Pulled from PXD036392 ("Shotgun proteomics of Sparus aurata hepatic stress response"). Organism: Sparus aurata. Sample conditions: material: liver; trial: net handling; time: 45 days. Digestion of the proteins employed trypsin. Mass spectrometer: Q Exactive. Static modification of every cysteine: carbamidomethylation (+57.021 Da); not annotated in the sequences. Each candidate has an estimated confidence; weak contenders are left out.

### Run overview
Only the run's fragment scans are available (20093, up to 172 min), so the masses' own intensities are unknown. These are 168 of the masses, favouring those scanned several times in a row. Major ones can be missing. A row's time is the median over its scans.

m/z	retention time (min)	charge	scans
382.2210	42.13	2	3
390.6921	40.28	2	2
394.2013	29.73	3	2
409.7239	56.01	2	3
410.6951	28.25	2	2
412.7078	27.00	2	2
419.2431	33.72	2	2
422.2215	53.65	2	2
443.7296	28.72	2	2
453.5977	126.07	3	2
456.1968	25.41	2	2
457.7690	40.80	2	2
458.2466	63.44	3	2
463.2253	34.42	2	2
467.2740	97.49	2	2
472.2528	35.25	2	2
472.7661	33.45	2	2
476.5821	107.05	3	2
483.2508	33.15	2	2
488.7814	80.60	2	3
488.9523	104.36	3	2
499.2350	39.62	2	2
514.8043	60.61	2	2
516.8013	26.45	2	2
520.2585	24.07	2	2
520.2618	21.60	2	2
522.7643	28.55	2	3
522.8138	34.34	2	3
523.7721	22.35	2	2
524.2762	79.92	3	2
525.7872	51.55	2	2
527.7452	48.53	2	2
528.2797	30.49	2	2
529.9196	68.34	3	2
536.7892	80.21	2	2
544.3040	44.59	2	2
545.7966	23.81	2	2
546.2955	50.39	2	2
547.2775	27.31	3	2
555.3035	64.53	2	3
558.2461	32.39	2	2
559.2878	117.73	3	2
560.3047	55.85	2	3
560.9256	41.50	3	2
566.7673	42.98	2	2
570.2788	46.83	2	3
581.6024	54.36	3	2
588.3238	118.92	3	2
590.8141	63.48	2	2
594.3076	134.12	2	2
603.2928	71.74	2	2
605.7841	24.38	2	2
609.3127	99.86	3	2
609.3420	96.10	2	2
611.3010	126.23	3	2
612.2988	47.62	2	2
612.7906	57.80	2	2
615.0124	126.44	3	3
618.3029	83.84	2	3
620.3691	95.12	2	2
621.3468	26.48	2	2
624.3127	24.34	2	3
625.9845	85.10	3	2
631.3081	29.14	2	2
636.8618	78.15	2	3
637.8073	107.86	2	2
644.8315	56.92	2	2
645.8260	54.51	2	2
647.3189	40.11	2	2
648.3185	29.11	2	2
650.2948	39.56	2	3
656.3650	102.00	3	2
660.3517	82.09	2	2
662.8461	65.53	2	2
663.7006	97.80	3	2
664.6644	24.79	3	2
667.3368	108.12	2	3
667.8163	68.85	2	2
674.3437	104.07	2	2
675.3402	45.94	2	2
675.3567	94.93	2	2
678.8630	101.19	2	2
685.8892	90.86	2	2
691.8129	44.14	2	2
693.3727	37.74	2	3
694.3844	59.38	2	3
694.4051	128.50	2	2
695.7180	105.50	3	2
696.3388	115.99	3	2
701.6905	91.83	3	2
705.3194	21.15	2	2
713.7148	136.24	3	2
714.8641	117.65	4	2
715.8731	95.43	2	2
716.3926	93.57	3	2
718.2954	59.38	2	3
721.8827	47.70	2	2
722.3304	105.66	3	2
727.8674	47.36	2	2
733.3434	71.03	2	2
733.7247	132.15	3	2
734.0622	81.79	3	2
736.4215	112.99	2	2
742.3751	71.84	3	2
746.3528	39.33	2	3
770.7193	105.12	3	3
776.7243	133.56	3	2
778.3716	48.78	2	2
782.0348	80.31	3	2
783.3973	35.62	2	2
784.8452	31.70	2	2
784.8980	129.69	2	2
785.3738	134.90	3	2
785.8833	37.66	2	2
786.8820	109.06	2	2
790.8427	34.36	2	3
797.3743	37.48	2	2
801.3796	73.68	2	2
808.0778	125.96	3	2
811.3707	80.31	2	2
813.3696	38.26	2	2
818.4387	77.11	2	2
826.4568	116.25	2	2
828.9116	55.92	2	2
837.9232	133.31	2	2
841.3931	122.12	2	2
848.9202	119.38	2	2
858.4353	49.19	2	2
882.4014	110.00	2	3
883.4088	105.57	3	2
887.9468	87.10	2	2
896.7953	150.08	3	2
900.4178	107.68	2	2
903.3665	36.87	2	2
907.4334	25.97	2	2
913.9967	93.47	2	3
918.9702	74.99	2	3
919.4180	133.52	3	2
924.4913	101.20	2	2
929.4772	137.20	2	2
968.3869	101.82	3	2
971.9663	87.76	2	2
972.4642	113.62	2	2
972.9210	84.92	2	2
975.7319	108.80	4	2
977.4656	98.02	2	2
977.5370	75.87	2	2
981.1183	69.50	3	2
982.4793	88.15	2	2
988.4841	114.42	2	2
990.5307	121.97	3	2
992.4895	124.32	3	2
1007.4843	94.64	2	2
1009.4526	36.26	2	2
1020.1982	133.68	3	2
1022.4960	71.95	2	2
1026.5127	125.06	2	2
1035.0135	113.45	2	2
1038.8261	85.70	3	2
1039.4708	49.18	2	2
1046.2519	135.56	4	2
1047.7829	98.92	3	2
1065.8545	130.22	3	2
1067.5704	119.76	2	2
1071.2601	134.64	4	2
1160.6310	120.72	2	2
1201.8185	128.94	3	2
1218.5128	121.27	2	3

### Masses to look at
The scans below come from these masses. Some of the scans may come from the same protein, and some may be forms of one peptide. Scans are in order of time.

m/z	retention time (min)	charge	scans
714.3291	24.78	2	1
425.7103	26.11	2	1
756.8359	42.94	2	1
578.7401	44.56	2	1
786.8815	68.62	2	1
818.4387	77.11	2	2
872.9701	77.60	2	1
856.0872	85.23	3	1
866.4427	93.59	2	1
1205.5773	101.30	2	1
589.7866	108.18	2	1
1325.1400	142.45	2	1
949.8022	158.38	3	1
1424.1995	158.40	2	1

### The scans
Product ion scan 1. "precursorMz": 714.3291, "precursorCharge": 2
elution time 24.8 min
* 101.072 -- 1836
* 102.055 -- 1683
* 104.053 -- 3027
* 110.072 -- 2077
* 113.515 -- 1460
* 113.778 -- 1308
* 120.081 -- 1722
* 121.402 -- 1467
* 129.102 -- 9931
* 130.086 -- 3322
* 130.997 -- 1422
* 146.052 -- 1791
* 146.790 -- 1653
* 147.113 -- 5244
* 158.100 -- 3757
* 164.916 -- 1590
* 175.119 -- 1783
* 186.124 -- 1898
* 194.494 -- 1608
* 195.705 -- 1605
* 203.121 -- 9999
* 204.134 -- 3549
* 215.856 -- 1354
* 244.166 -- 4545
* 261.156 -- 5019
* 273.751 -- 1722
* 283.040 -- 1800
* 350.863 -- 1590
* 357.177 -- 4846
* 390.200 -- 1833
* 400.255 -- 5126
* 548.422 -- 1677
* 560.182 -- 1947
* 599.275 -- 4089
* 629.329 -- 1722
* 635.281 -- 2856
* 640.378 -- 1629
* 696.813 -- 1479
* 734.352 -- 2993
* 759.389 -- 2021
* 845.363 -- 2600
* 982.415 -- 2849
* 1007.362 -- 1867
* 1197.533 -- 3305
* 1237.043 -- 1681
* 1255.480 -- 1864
What it could be: no confident match

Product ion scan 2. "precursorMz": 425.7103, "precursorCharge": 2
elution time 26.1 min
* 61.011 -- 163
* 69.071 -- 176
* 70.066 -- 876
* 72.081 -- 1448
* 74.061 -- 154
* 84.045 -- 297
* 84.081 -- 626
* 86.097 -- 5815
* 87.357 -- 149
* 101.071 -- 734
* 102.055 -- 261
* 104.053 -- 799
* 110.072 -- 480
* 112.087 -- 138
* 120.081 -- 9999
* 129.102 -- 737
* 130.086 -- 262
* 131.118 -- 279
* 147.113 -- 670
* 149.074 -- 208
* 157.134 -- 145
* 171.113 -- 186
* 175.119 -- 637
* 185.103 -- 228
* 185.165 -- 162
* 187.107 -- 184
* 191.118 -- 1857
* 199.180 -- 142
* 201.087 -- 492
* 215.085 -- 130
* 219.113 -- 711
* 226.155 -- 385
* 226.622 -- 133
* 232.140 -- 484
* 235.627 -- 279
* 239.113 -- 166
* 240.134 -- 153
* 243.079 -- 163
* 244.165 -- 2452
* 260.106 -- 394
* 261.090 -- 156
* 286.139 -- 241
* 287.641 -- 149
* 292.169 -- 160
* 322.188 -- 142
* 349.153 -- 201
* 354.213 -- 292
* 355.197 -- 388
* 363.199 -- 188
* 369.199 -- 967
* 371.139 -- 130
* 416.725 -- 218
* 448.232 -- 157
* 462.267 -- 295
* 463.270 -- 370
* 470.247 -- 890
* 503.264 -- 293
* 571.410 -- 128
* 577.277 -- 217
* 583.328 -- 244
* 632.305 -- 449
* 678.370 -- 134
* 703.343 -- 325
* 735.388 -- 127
What it could be: {"FAEMQPK": 0.98}
Source protein: Eukaryotic translation elongation factor 1 gamma (EEF1G, A0A671VRJ6)
Peak identities:
- y1, 147.113
- y2, 244.165
- y4, 503.264
- y5, 632.305
- y6, 703.343
- b2, 219.113
- y1-H2O, 129.102
- y1-NH3, 130.086
- y2-H2O, 226.155
- y3-H2O, 354.213
- y3-NH3, 355.197
- a2, 191.118
- internal AE, 201.087
- internal EM-H2O, 243.079
- internal MQ, 260.106
- internal EM, 261.090
- immonium P, 70.066
- immonium E-H2O, 84.045
- immonium K-NH3, 84.081
- immonium Q, 101.071
- immonium E, 102.055
- immonium M, 104.053
- immonium F, 120.081

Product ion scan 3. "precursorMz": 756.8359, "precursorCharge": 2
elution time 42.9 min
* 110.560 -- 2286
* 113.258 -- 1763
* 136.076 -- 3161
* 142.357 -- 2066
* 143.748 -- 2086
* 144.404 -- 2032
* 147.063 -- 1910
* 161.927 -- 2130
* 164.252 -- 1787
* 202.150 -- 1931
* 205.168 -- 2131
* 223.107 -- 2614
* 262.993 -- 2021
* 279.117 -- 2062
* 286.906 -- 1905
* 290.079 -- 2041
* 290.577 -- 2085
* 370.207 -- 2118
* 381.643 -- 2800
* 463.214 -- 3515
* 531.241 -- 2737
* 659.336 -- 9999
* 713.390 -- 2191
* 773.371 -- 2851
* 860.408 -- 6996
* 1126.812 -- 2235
What it could be: {"YSCEISNPVSNDK": 0.90}
Source protein: Carcinoembryonic antigen-related cell adhesion molecule 6-like (LOC115568104, A0A671W9P8)
Peak identities:
- y4, 463.214
- y6, 659.336
- y7, 773.371
- y8, 860.408
- a2, 223.107
- internal CE, 290.079
- immonium Y, 136.076

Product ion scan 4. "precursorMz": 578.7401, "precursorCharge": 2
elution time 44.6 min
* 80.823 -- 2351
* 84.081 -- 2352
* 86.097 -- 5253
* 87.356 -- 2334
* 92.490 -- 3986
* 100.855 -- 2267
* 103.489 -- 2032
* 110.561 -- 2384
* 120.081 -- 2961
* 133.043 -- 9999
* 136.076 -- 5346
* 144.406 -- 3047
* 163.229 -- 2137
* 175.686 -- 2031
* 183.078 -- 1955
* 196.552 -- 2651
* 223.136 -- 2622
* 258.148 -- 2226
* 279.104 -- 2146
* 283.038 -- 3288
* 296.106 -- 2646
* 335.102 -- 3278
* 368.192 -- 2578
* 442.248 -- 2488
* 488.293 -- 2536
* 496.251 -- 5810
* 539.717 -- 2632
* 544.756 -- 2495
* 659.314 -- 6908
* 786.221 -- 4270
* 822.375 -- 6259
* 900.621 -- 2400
What it could be: {"SSCYYFSSR": 0.90}
Source protein: C-type lectin domain family 4 member M-like (LOC115566268, A0A671U6R0)
Peak identities:
- y4, 496.251
- y5, 659.314
- y6, 822.375
- b3, 335.102
- immonium F, 120.081
- immonium C(cam), 133.043
- immonium Y, 136.076

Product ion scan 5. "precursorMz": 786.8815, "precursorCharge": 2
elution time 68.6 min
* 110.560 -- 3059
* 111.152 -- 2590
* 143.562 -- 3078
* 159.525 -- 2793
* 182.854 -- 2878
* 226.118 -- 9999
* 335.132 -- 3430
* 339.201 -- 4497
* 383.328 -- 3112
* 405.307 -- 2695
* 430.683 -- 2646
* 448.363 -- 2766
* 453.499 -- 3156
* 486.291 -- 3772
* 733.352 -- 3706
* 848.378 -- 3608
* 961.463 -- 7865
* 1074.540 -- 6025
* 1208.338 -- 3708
What it could be: {"ASDPQILDSCPEIK": 0.90}
Source protein: Pyridoxal phosphate homeostasis protein (PLPBP, A0A671TTM1)
Peak identities:
- y4, 486.291
- y6, 733.352
- y7, 848.378
- y8, 961.463
- y9, 1074.540
- internal PQI, 339.201

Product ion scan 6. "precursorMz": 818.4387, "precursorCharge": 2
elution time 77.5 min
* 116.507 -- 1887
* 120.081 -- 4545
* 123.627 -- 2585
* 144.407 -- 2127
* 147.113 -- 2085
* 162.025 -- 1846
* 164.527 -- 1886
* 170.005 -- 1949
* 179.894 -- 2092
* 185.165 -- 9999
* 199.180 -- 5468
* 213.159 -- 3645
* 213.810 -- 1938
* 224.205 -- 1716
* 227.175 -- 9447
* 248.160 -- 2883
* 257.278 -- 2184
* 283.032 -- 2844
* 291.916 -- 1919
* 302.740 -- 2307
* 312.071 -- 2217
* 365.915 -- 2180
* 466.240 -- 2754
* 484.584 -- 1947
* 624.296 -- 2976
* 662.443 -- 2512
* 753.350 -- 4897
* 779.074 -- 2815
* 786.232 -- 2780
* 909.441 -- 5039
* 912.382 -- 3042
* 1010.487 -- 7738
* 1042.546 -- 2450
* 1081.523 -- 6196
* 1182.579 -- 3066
What it could be: {"IIINTATGVTADYAGR": 0.90}
Source protein: Carcinoembryonic antigen-related cell adhesion molecule 6-like (LOC115568104, A0A671W9P8)
Peak identities:
- y4, 466.240
- y7, 753.350
- y9, 909.441
- y10, 1010.487
- y11, 1081.523
- y12, 1182.579
- b2, 227.175
- a2, 199.180

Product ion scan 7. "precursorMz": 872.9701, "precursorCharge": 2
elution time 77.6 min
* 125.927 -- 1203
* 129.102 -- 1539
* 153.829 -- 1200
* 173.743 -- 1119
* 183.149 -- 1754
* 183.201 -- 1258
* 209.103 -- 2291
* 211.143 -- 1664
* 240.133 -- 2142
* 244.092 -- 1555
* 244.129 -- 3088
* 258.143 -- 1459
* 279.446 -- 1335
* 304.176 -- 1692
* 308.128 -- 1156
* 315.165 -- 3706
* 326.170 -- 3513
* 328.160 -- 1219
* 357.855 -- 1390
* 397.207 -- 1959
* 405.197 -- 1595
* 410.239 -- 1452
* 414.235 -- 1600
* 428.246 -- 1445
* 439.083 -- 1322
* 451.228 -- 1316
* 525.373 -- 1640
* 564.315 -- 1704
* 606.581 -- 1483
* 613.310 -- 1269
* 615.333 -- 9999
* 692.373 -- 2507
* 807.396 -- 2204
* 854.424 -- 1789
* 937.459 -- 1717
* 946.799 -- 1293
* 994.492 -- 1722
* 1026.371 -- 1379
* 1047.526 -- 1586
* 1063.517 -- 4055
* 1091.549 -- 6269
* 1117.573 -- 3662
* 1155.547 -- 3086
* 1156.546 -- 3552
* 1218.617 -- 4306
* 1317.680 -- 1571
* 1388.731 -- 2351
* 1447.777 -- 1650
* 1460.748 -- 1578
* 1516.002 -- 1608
What it could be: {"ISGVAVTSSTNLPIEEK": 0.90}
Source protein: Carcinoembryonic antigen-related cell adhesion molecule 6-like (LOC115568104, A0A671W9P8)
Peak identities:
- y3, 405.197
- y5, 615.333
- y10, 1117.573
- y11, 1218.617
- y12, 1317.680
- y13, 1388.731
- b3, 258.143
- b5, 428.246
- y1-H2O, 129.102
- b3-H2O, 240.133
- b5-H2O, 410.239
- internal SGV, 244.129
- internal SGVA, 315.165

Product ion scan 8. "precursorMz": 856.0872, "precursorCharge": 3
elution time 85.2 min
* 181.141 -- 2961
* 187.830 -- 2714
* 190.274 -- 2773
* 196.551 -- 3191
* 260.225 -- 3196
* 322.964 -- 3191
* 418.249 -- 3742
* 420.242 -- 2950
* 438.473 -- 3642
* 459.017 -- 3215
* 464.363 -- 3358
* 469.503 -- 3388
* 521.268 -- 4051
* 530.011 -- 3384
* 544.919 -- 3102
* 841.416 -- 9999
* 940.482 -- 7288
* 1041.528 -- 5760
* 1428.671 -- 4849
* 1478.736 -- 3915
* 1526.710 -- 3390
What it could be: {"RSQSEGPVVTPSGDIEMQTFSVSK": 0.60}
Source protein: Anion exchange protein (SLC4A1, A0A671YQ03), if the peptide is right
Peak identities:
- y4, 420.242
- y13, 1428.671
- b8, 841.416
- b9, 940.482
- b10, 1041.528
- b10²⁺, 521.268

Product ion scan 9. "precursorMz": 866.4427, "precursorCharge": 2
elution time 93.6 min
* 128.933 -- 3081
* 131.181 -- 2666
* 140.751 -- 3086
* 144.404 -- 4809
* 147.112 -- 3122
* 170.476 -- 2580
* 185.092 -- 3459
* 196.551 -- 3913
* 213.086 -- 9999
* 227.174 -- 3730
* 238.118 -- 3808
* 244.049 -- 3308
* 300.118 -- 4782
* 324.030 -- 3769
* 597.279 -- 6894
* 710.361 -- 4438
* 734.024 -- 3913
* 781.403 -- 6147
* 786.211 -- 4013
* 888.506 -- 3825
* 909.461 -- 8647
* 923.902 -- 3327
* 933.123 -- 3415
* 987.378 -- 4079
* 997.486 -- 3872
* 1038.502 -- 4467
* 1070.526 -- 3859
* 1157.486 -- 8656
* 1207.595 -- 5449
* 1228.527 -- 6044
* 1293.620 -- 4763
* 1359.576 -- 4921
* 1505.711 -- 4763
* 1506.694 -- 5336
What it could be: {"LIPDSPAEQALMYQR": 0.99}
Source protein: Glutathione S-transferase rho (LOC115578778, A0A671U177)
Peak identities:
- y4, 597.279
- y5, 710.361
- y6, 781.403
- y7, 909.461
- y8, 1038.502
- y11, 1293.620
- y13, 1505.711
- b2, 227.174
- internal PDS, 300.118

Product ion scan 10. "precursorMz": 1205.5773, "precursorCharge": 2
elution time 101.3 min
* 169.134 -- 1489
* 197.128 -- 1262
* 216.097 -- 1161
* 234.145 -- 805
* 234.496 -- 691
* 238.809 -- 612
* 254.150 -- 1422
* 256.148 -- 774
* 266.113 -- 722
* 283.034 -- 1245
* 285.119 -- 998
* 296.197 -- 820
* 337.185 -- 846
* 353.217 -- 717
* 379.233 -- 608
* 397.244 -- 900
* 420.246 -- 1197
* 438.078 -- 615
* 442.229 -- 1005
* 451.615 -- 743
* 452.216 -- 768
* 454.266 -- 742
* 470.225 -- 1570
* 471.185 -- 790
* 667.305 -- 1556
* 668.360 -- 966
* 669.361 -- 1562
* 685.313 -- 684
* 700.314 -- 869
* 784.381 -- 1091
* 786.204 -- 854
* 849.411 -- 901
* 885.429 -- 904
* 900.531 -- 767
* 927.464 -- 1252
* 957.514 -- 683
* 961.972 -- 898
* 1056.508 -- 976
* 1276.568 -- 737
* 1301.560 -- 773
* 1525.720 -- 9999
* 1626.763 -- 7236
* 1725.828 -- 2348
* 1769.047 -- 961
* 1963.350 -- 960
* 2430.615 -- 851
What it could be: {"SQSEGPVVTPSGDIEMQTFSVSK": 0.90}
Source protein: Anion exchange protein (SLC4A1, A0A671YQ03)
Peak identities:
- y2, 234.145
- y4, 420.246
- y6, 668.360
- y8, 927.464
- y9, 1056.508
- y14, 1525.720
- y15, 1626.763
- y16, 1725.828
- b2, 216.097
- b7, 685.313
- b8, 784.381
- b9, 885.429
- b3-H2O, 285.119
- b5-H2O, 471.185
- b7-H2O, 667.305
- internal PV-CO, 169.134
- internal PV, 197.128
- internal GPV, 254.150
- internal PVV, 296.197
- internal GPVV, 353.217
- internal PVVT, 397.244
- internal PSGDI, 470.225

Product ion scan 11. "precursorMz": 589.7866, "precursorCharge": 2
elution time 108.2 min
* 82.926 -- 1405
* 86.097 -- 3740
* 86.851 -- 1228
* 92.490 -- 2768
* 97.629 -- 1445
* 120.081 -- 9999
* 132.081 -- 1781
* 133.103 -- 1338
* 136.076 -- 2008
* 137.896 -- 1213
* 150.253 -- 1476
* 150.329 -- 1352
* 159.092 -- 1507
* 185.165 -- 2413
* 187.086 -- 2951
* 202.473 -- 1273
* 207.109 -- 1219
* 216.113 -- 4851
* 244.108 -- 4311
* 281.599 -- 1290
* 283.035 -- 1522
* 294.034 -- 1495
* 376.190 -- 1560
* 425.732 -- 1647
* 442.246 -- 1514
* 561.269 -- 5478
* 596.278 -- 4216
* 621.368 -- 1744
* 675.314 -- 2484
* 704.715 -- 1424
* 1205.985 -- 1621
What it could be: {"GWFINPMGEK": 0.90}
Source protein: Anion exchange protein (SLC4A1, A0A671YQ03)
Peak identities:
- y5, 561.269
- y6, 675.314
- b2, 244.108
- a2, 216.113
- immonium L/I, 86.097
- immonium F, 120.081
- immonium W, 159.092

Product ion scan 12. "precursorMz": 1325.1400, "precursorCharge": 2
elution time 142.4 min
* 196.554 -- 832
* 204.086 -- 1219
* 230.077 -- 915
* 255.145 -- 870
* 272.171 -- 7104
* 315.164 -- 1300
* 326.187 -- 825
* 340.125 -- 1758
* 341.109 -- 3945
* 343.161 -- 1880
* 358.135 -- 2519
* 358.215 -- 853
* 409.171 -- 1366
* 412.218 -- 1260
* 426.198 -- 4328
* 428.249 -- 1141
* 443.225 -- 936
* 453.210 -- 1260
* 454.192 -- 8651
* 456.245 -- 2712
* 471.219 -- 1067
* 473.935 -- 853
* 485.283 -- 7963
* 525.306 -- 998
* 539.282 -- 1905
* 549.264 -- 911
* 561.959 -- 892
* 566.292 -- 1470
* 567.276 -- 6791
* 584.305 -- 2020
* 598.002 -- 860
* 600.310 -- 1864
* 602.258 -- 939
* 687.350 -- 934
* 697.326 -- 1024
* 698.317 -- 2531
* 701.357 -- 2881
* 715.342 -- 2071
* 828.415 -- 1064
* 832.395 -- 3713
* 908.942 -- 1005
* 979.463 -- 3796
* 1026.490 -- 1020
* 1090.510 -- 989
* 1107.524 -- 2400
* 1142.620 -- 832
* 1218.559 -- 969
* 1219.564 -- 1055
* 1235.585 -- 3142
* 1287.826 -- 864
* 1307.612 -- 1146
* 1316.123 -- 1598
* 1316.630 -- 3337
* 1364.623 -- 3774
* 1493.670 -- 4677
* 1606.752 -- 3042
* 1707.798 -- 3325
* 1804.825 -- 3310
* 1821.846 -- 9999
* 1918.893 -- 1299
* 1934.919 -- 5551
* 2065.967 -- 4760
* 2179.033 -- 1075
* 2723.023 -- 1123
What it could be: {"QGGDLLMINTLEEQQFMTDNVPR": 0.99}
Source protein: C-type lectin domain family 4 member M-like (LOC115566268, A0A671U6R0)
Peak identities:
- y2, 272.171
- y4, 485.283
- y5, 600.310
- y6, 701.357
- y7, 832.395
- y8, 979.463
- y9, 1107.524
- y10, 1235.585
- y11, 1364.623
- y12, 1493.670
- y13, 1606.752
- y14, 1707.798
- y15, 1821.846
- y16, 1934.919
- y17, 2065.967
- y18, 2179.033
- b4, 358.135
- b5, 471.219
- b6, 584.305
- b7, 715.342
- y2-NH3, 255.145
- y9-NH3, 1090.510
- y10-NH3, 1218.559
- y15-NH3, 1804.825
- b4-H2O, 340.125
- b4-NH3, 341.109
- b5-H2O, 453.210
- b5-NH3, 454.192
- b6-H2O, 566.292
- b6-NH3, 567.276
- b7-H2O, 697.326
- b7-NH3, 698.317
- b10-NH3, 1026.490
- a5, 443.225
- a7, 687.350
- precursor-H2O²⁺, 1316.123
- precursor-NH3²⁺, 1316.630
- internal DN, 230.077
- internal GGDL, 343.161
- internal LLM, 358.215
- internal DNVP, 426.198
- y10-NH3 M+1, 1219.564

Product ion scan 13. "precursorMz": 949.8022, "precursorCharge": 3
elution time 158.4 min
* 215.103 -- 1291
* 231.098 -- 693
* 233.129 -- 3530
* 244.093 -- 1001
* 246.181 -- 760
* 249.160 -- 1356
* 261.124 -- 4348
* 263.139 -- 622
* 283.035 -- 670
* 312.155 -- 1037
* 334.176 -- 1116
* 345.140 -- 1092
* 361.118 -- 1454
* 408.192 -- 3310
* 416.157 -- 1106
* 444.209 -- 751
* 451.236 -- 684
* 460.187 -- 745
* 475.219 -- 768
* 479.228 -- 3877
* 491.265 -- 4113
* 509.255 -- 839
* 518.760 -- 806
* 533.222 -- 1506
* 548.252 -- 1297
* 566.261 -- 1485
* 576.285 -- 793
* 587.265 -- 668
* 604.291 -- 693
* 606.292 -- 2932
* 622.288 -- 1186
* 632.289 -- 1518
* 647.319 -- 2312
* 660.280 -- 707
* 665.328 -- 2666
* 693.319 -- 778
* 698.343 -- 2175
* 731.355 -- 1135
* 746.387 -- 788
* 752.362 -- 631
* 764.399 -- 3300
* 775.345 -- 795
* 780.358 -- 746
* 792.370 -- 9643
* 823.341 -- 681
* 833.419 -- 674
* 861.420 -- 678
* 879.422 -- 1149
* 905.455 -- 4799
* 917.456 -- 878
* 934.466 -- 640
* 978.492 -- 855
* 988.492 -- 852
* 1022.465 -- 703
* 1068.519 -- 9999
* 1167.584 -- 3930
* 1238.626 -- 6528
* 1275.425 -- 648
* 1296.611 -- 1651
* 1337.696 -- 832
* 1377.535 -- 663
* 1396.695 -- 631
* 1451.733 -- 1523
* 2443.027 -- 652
What it could be: {"DVPYFASVVSTTENVAVYIWDNMVK": 0.99}
Source protein: 6-pyruvoyl tetrahydrobiopterin synthase (PTS, A0A671V752)
Peak identities:
- y2, 246.181
- y4, 491.265
- y5, 606.292
- y6, 792.370
- y7, 905.455
- y8, 1068.519
- y9, 1167.584
- y10, 1238.626
- y11, 1337.696
- y12, 1451.733
- b2, 215.103
- b3, 312.155
- b4, 475.219
- b5, 622.288
- b6, 693.319
- b7, 780.358
- b8, 879.422
- b9, 978.492
- y6-NH3, 775.345
- b8-H2O, 861.420
- a6, 665.328
- a7, 752.362
- internal TE, 231.098
- internal PY-CO, 233.129
- internal EN, 244.093
- internal PY, 261.124
- internal VY, 263.139
- internal AVY, 334.176
- internal TEN, 345.140
- internal DNM, 361.118
- internal PYF, 408.192
- internal WDN, 416.157
- internal TENV, 444.209
- internal DNMV, 460.187
- internal PYFA, 479.228
- internal PYFAS, 566.261

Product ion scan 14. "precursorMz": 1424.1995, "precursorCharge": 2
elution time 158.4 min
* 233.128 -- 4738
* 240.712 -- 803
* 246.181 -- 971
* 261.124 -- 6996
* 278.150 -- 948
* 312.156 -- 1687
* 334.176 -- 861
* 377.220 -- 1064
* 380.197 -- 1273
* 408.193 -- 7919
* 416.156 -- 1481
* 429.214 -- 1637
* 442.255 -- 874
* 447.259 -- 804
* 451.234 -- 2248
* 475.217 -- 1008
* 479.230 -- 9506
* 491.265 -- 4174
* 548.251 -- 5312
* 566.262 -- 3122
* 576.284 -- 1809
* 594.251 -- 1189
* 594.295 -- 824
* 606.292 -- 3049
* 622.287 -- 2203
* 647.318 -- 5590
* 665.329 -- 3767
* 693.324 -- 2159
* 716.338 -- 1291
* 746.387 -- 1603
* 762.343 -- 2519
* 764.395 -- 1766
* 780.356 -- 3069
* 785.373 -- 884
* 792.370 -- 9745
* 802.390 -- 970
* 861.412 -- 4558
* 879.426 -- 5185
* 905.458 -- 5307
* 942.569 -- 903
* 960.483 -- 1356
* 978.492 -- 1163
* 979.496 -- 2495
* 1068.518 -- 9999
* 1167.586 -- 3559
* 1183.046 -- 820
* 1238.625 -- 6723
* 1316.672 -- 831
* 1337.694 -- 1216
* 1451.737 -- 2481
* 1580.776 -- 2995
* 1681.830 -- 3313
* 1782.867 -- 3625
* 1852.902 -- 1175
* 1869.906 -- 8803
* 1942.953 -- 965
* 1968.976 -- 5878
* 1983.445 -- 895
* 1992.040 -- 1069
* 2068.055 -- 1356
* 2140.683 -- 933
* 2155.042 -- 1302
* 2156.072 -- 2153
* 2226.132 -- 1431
Same neutral mass as scan 13, in a different charge state and at about the same time. Shared peaks include scan 13's y5, y6, y7, y8, y9, y10, y11 and y12.
What it could be: {"DVPYFASVVSTTENVAVYIWDNMVK": 0.99}
Source protein: 6-pyruvoyl tetrahydrobiopterin synthase (PTS, A0A671V752)
Peak identities:
- y2, 246.181
- y3, 377.220
- y4, 491.265
- y5, 606.292
- y6, 792.370
- y7, 905.458
- y8, 1068.518
- y9, 1167.586
- y10, 1238.625
- y11, 1337.694
- y12, 1451.737
- y13, 1580.776
- y14, 1681.830
- y15, 1782.867
- y16, 1869.906
- y17, 1968.976
- y18, 2068.055
- b3, 312.156
- b4, 475.217
- b5, 622.287
- b6, 693.324
- b7, 780.356
- b8, 879.426
- b9, 978.492
- b18, 1942.953
- b7-H2O, 762.343
- b8-H2O, 861.412
- b9-H2O, 960.483
- a5, 594.295
- a6, 665.329
- internal PY-CO, 233.128
- internal PY, 261.124
- internal AVY, 334.176
- internal PYF, 408.193
- internal WDN, 416.156
- internal AVYI, 447.259
- internal PYFA, 479.230
- internal PYFAS, 566.262

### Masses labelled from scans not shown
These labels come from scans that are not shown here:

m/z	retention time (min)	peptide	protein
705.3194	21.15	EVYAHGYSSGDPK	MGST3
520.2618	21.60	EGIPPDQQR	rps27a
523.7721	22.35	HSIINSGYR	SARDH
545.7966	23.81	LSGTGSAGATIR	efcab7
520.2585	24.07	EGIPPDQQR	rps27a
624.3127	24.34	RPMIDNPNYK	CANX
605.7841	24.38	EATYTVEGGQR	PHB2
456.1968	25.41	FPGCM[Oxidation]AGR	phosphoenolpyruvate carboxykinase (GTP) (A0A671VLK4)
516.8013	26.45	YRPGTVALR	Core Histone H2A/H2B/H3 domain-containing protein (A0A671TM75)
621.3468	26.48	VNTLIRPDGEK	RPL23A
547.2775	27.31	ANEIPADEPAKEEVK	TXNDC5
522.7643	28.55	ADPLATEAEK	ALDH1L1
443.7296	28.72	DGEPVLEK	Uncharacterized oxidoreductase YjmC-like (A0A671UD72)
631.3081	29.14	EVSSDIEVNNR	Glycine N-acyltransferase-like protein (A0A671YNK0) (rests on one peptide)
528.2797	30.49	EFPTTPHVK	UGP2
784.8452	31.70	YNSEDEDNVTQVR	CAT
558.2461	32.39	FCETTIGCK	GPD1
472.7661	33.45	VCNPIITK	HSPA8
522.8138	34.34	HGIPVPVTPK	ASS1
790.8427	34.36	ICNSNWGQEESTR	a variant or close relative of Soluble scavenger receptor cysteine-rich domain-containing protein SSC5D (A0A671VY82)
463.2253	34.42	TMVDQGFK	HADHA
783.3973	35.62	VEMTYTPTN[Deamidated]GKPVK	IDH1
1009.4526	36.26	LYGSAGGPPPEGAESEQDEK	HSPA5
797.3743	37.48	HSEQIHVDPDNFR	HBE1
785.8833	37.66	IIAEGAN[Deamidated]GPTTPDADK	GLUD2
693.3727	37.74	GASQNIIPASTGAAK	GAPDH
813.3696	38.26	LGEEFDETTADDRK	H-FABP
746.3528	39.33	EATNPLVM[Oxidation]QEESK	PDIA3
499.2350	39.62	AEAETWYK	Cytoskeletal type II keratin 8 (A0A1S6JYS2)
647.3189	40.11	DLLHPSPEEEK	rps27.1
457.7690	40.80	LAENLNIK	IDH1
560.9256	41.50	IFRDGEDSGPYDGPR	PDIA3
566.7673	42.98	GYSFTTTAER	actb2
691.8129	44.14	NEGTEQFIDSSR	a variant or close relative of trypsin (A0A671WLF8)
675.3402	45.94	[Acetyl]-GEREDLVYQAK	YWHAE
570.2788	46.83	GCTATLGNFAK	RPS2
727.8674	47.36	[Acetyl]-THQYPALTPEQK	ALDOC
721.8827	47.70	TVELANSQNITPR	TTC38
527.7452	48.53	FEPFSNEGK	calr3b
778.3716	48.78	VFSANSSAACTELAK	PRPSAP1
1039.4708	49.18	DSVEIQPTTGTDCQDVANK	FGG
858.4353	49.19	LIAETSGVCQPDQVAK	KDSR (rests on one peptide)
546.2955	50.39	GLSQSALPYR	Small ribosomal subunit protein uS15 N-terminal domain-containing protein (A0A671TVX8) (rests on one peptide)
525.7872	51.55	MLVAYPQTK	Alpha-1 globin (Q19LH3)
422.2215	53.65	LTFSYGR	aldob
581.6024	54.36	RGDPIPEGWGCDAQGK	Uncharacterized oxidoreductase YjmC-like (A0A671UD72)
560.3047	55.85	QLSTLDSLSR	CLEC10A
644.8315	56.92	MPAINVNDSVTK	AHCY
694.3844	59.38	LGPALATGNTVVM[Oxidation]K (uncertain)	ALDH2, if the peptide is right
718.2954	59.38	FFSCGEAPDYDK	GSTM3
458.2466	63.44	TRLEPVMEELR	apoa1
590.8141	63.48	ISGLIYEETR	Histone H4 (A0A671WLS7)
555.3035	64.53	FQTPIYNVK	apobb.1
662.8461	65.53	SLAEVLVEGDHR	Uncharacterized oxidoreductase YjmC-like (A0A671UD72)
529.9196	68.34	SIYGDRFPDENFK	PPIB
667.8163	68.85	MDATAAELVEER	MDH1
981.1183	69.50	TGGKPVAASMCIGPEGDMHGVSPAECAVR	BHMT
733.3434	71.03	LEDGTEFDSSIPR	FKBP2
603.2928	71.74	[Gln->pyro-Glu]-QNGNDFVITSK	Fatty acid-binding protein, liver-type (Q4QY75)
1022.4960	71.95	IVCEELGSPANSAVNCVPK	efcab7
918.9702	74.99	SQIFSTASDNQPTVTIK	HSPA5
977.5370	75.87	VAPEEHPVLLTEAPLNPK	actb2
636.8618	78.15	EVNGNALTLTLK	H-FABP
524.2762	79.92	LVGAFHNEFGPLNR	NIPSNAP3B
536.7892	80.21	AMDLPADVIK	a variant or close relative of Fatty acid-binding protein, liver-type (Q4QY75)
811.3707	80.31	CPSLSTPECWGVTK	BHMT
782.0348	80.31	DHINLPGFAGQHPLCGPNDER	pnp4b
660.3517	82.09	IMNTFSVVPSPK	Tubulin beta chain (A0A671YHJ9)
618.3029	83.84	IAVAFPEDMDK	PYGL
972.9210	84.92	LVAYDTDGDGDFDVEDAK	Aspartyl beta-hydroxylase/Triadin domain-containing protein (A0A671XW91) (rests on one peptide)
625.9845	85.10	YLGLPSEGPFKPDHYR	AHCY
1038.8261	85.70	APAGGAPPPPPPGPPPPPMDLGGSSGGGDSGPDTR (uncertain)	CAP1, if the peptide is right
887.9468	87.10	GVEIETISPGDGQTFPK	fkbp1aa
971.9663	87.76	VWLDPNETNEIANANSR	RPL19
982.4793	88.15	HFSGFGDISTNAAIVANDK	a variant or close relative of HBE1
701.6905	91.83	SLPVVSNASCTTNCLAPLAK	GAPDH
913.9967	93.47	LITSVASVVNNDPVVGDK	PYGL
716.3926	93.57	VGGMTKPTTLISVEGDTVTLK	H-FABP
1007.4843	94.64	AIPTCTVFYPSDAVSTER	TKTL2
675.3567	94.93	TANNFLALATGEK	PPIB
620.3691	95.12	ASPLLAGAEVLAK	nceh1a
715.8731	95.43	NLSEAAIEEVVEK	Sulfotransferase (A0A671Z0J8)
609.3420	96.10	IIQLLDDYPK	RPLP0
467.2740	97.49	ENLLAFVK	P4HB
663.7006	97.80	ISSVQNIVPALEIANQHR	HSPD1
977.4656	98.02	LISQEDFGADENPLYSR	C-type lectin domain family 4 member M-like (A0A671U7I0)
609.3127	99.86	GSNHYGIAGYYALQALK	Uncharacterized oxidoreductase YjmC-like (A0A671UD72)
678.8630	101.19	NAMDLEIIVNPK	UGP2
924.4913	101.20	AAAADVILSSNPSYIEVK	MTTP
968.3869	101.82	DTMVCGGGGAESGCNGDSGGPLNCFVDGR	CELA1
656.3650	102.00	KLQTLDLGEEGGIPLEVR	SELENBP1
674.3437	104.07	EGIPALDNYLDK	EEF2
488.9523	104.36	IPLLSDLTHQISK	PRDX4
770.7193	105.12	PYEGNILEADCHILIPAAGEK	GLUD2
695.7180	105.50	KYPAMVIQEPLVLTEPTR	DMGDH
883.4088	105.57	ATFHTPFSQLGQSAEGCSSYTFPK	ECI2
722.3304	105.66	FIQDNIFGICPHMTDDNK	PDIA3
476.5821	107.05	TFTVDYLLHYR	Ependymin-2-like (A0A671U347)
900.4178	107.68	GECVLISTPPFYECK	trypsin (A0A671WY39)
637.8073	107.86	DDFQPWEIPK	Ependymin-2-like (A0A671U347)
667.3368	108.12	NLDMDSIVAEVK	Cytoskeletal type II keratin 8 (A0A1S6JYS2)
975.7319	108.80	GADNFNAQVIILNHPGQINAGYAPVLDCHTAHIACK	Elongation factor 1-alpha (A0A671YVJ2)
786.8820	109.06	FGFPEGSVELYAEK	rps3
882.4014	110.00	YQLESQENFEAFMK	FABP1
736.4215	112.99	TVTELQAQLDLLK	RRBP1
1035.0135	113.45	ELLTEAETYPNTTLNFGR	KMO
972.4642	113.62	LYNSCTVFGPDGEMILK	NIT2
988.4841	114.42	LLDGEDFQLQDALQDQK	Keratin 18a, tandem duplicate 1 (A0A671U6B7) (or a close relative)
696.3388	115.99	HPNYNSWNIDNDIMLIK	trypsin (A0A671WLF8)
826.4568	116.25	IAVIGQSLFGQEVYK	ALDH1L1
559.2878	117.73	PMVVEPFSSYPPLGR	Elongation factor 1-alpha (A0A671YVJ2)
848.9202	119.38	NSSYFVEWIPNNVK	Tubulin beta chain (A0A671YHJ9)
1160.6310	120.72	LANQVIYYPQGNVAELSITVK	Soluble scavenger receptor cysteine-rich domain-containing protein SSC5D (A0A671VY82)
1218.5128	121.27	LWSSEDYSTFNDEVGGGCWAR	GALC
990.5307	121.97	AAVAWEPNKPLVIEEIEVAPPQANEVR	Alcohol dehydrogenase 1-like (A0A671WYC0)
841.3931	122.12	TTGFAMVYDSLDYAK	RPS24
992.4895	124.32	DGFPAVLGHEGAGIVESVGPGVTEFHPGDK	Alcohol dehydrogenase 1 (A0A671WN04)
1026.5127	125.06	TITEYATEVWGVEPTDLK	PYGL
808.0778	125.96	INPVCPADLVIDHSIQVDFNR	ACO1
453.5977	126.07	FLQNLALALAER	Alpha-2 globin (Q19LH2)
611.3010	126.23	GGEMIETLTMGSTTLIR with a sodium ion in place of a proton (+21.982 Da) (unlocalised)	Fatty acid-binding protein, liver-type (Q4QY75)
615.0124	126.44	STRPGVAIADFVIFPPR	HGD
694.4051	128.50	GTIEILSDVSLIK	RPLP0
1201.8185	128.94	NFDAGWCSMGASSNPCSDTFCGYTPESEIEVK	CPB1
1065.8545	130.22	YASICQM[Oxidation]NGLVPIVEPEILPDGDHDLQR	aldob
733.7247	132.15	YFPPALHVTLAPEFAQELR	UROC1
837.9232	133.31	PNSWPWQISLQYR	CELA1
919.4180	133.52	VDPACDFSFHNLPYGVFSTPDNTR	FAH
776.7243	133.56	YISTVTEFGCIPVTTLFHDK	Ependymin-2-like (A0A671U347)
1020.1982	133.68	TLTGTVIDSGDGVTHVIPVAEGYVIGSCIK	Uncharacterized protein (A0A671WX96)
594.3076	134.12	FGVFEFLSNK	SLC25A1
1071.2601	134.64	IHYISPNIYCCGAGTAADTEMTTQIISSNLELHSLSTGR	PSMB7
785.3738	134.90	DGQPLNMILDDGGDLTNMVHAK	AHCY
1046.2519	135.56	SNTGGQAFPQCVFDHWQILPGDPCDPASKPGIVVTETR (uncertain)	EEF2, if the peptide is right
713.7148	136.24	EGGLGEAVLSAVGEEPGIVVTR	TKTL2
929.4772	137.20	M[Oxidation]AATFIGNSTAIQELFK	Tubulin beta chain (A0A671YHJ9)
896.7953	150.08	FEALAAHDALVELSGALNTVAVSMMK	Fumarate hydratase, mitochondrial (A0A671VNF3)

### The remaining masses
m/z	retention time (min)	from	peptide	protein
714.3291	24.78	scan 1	unknown	-
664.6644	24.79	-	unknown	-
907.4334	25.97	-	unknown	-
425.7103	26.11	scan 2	FAEMQPK	EEF1G
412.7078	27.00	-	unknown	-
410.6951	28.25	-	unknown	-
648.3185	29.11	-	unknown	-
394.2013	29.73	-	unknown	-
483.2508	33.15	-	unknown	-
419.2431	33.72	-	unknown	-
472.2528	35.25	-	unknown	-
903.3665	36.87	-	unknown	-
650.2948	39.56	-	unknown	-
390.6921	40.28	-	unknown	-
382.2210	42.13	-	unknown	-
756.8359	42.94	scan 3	YSCEISNPVSNDK	Carcinoembryonic antigen-related cell adhesion molecule 6-like (A0A671W9P8)
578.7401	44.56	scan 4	SSCYYFSSR	C-type lectin domain family 4 member M-like (A0A671U6R0)
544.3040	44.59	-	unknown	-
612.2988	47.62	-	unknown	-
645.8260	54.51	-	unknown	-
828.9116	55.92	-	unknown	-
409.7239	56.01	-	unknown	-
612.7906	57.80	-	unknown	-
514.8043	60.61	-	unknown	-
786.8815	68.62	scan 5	ASDPQILDSCPEIK	PLPBP
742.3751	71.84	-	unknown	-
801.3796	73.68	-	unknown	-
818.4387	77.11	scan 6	IIINTATGVTADYAGR	Carcinoembryonic antigen-related cell adhesion molecule 6-like (A0A671W9P8)
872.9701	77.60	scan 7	ISGVAVTSSTNLPIEEK	Carcinoembryonic antigen-related cell adhesion molecule 6-like (A0A671W9P8)
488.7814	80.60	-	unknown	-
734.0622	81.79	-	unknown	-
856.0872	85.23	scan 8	RSQSEGPVVTPSGDIEMQTFSVSK (uncertain)	SLC4A1, if the peptide is right
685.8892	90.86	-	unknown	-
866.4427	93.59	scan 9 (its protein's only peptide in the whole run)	LIPDSPAEQALMYQR	Glutathione S-transferase rho (A0A671U177) (rests on one peptide)
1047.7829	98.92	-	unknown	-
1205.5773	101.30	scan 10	SQSEGPVVTPSGDIEMQTFSVSK	SLC4A1
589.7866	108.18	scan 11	GWFINPMGEK	SLC4A1
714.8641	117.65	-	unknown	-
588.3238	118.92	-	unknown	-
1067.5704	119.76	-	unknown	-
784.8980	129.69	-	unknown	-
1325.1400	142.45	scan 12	QGGDLLMINTLEEQQFMTDNVPR	C-type lectin domain family 4 member M-like (A0A671U6R0)
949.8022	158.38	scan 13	DVPYFASVVSTTENVAVYIWDNMVK	PTS
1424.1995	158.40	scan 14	DVPYFASVVSTTENVAVYIWDNMVK	PTS

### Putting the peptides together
- Scans 3, 6 and 7: 3 peptides of Carcinoembryonic antigen-related cell adhesion molecule 6-like (LOC115568104, A0A671W9P8). These scans cover residues 61-76, 123-139 and 192-204 of its 335 residues.
- Scans 4 and 12: 2 peptides of C-type lectin domain family 4 member M-like (LOC115566268, A0A671U6R0). These scans cover residues 177-185 and 204-226 of its 311 residues.
- Scans 10 and 11: 2 peptides of Anion exchange protein (SLC4A1, A0A671YQ03). These scans cover residues 176-198 and 656-665 of its 915 residues. Scan 8 may belong here too.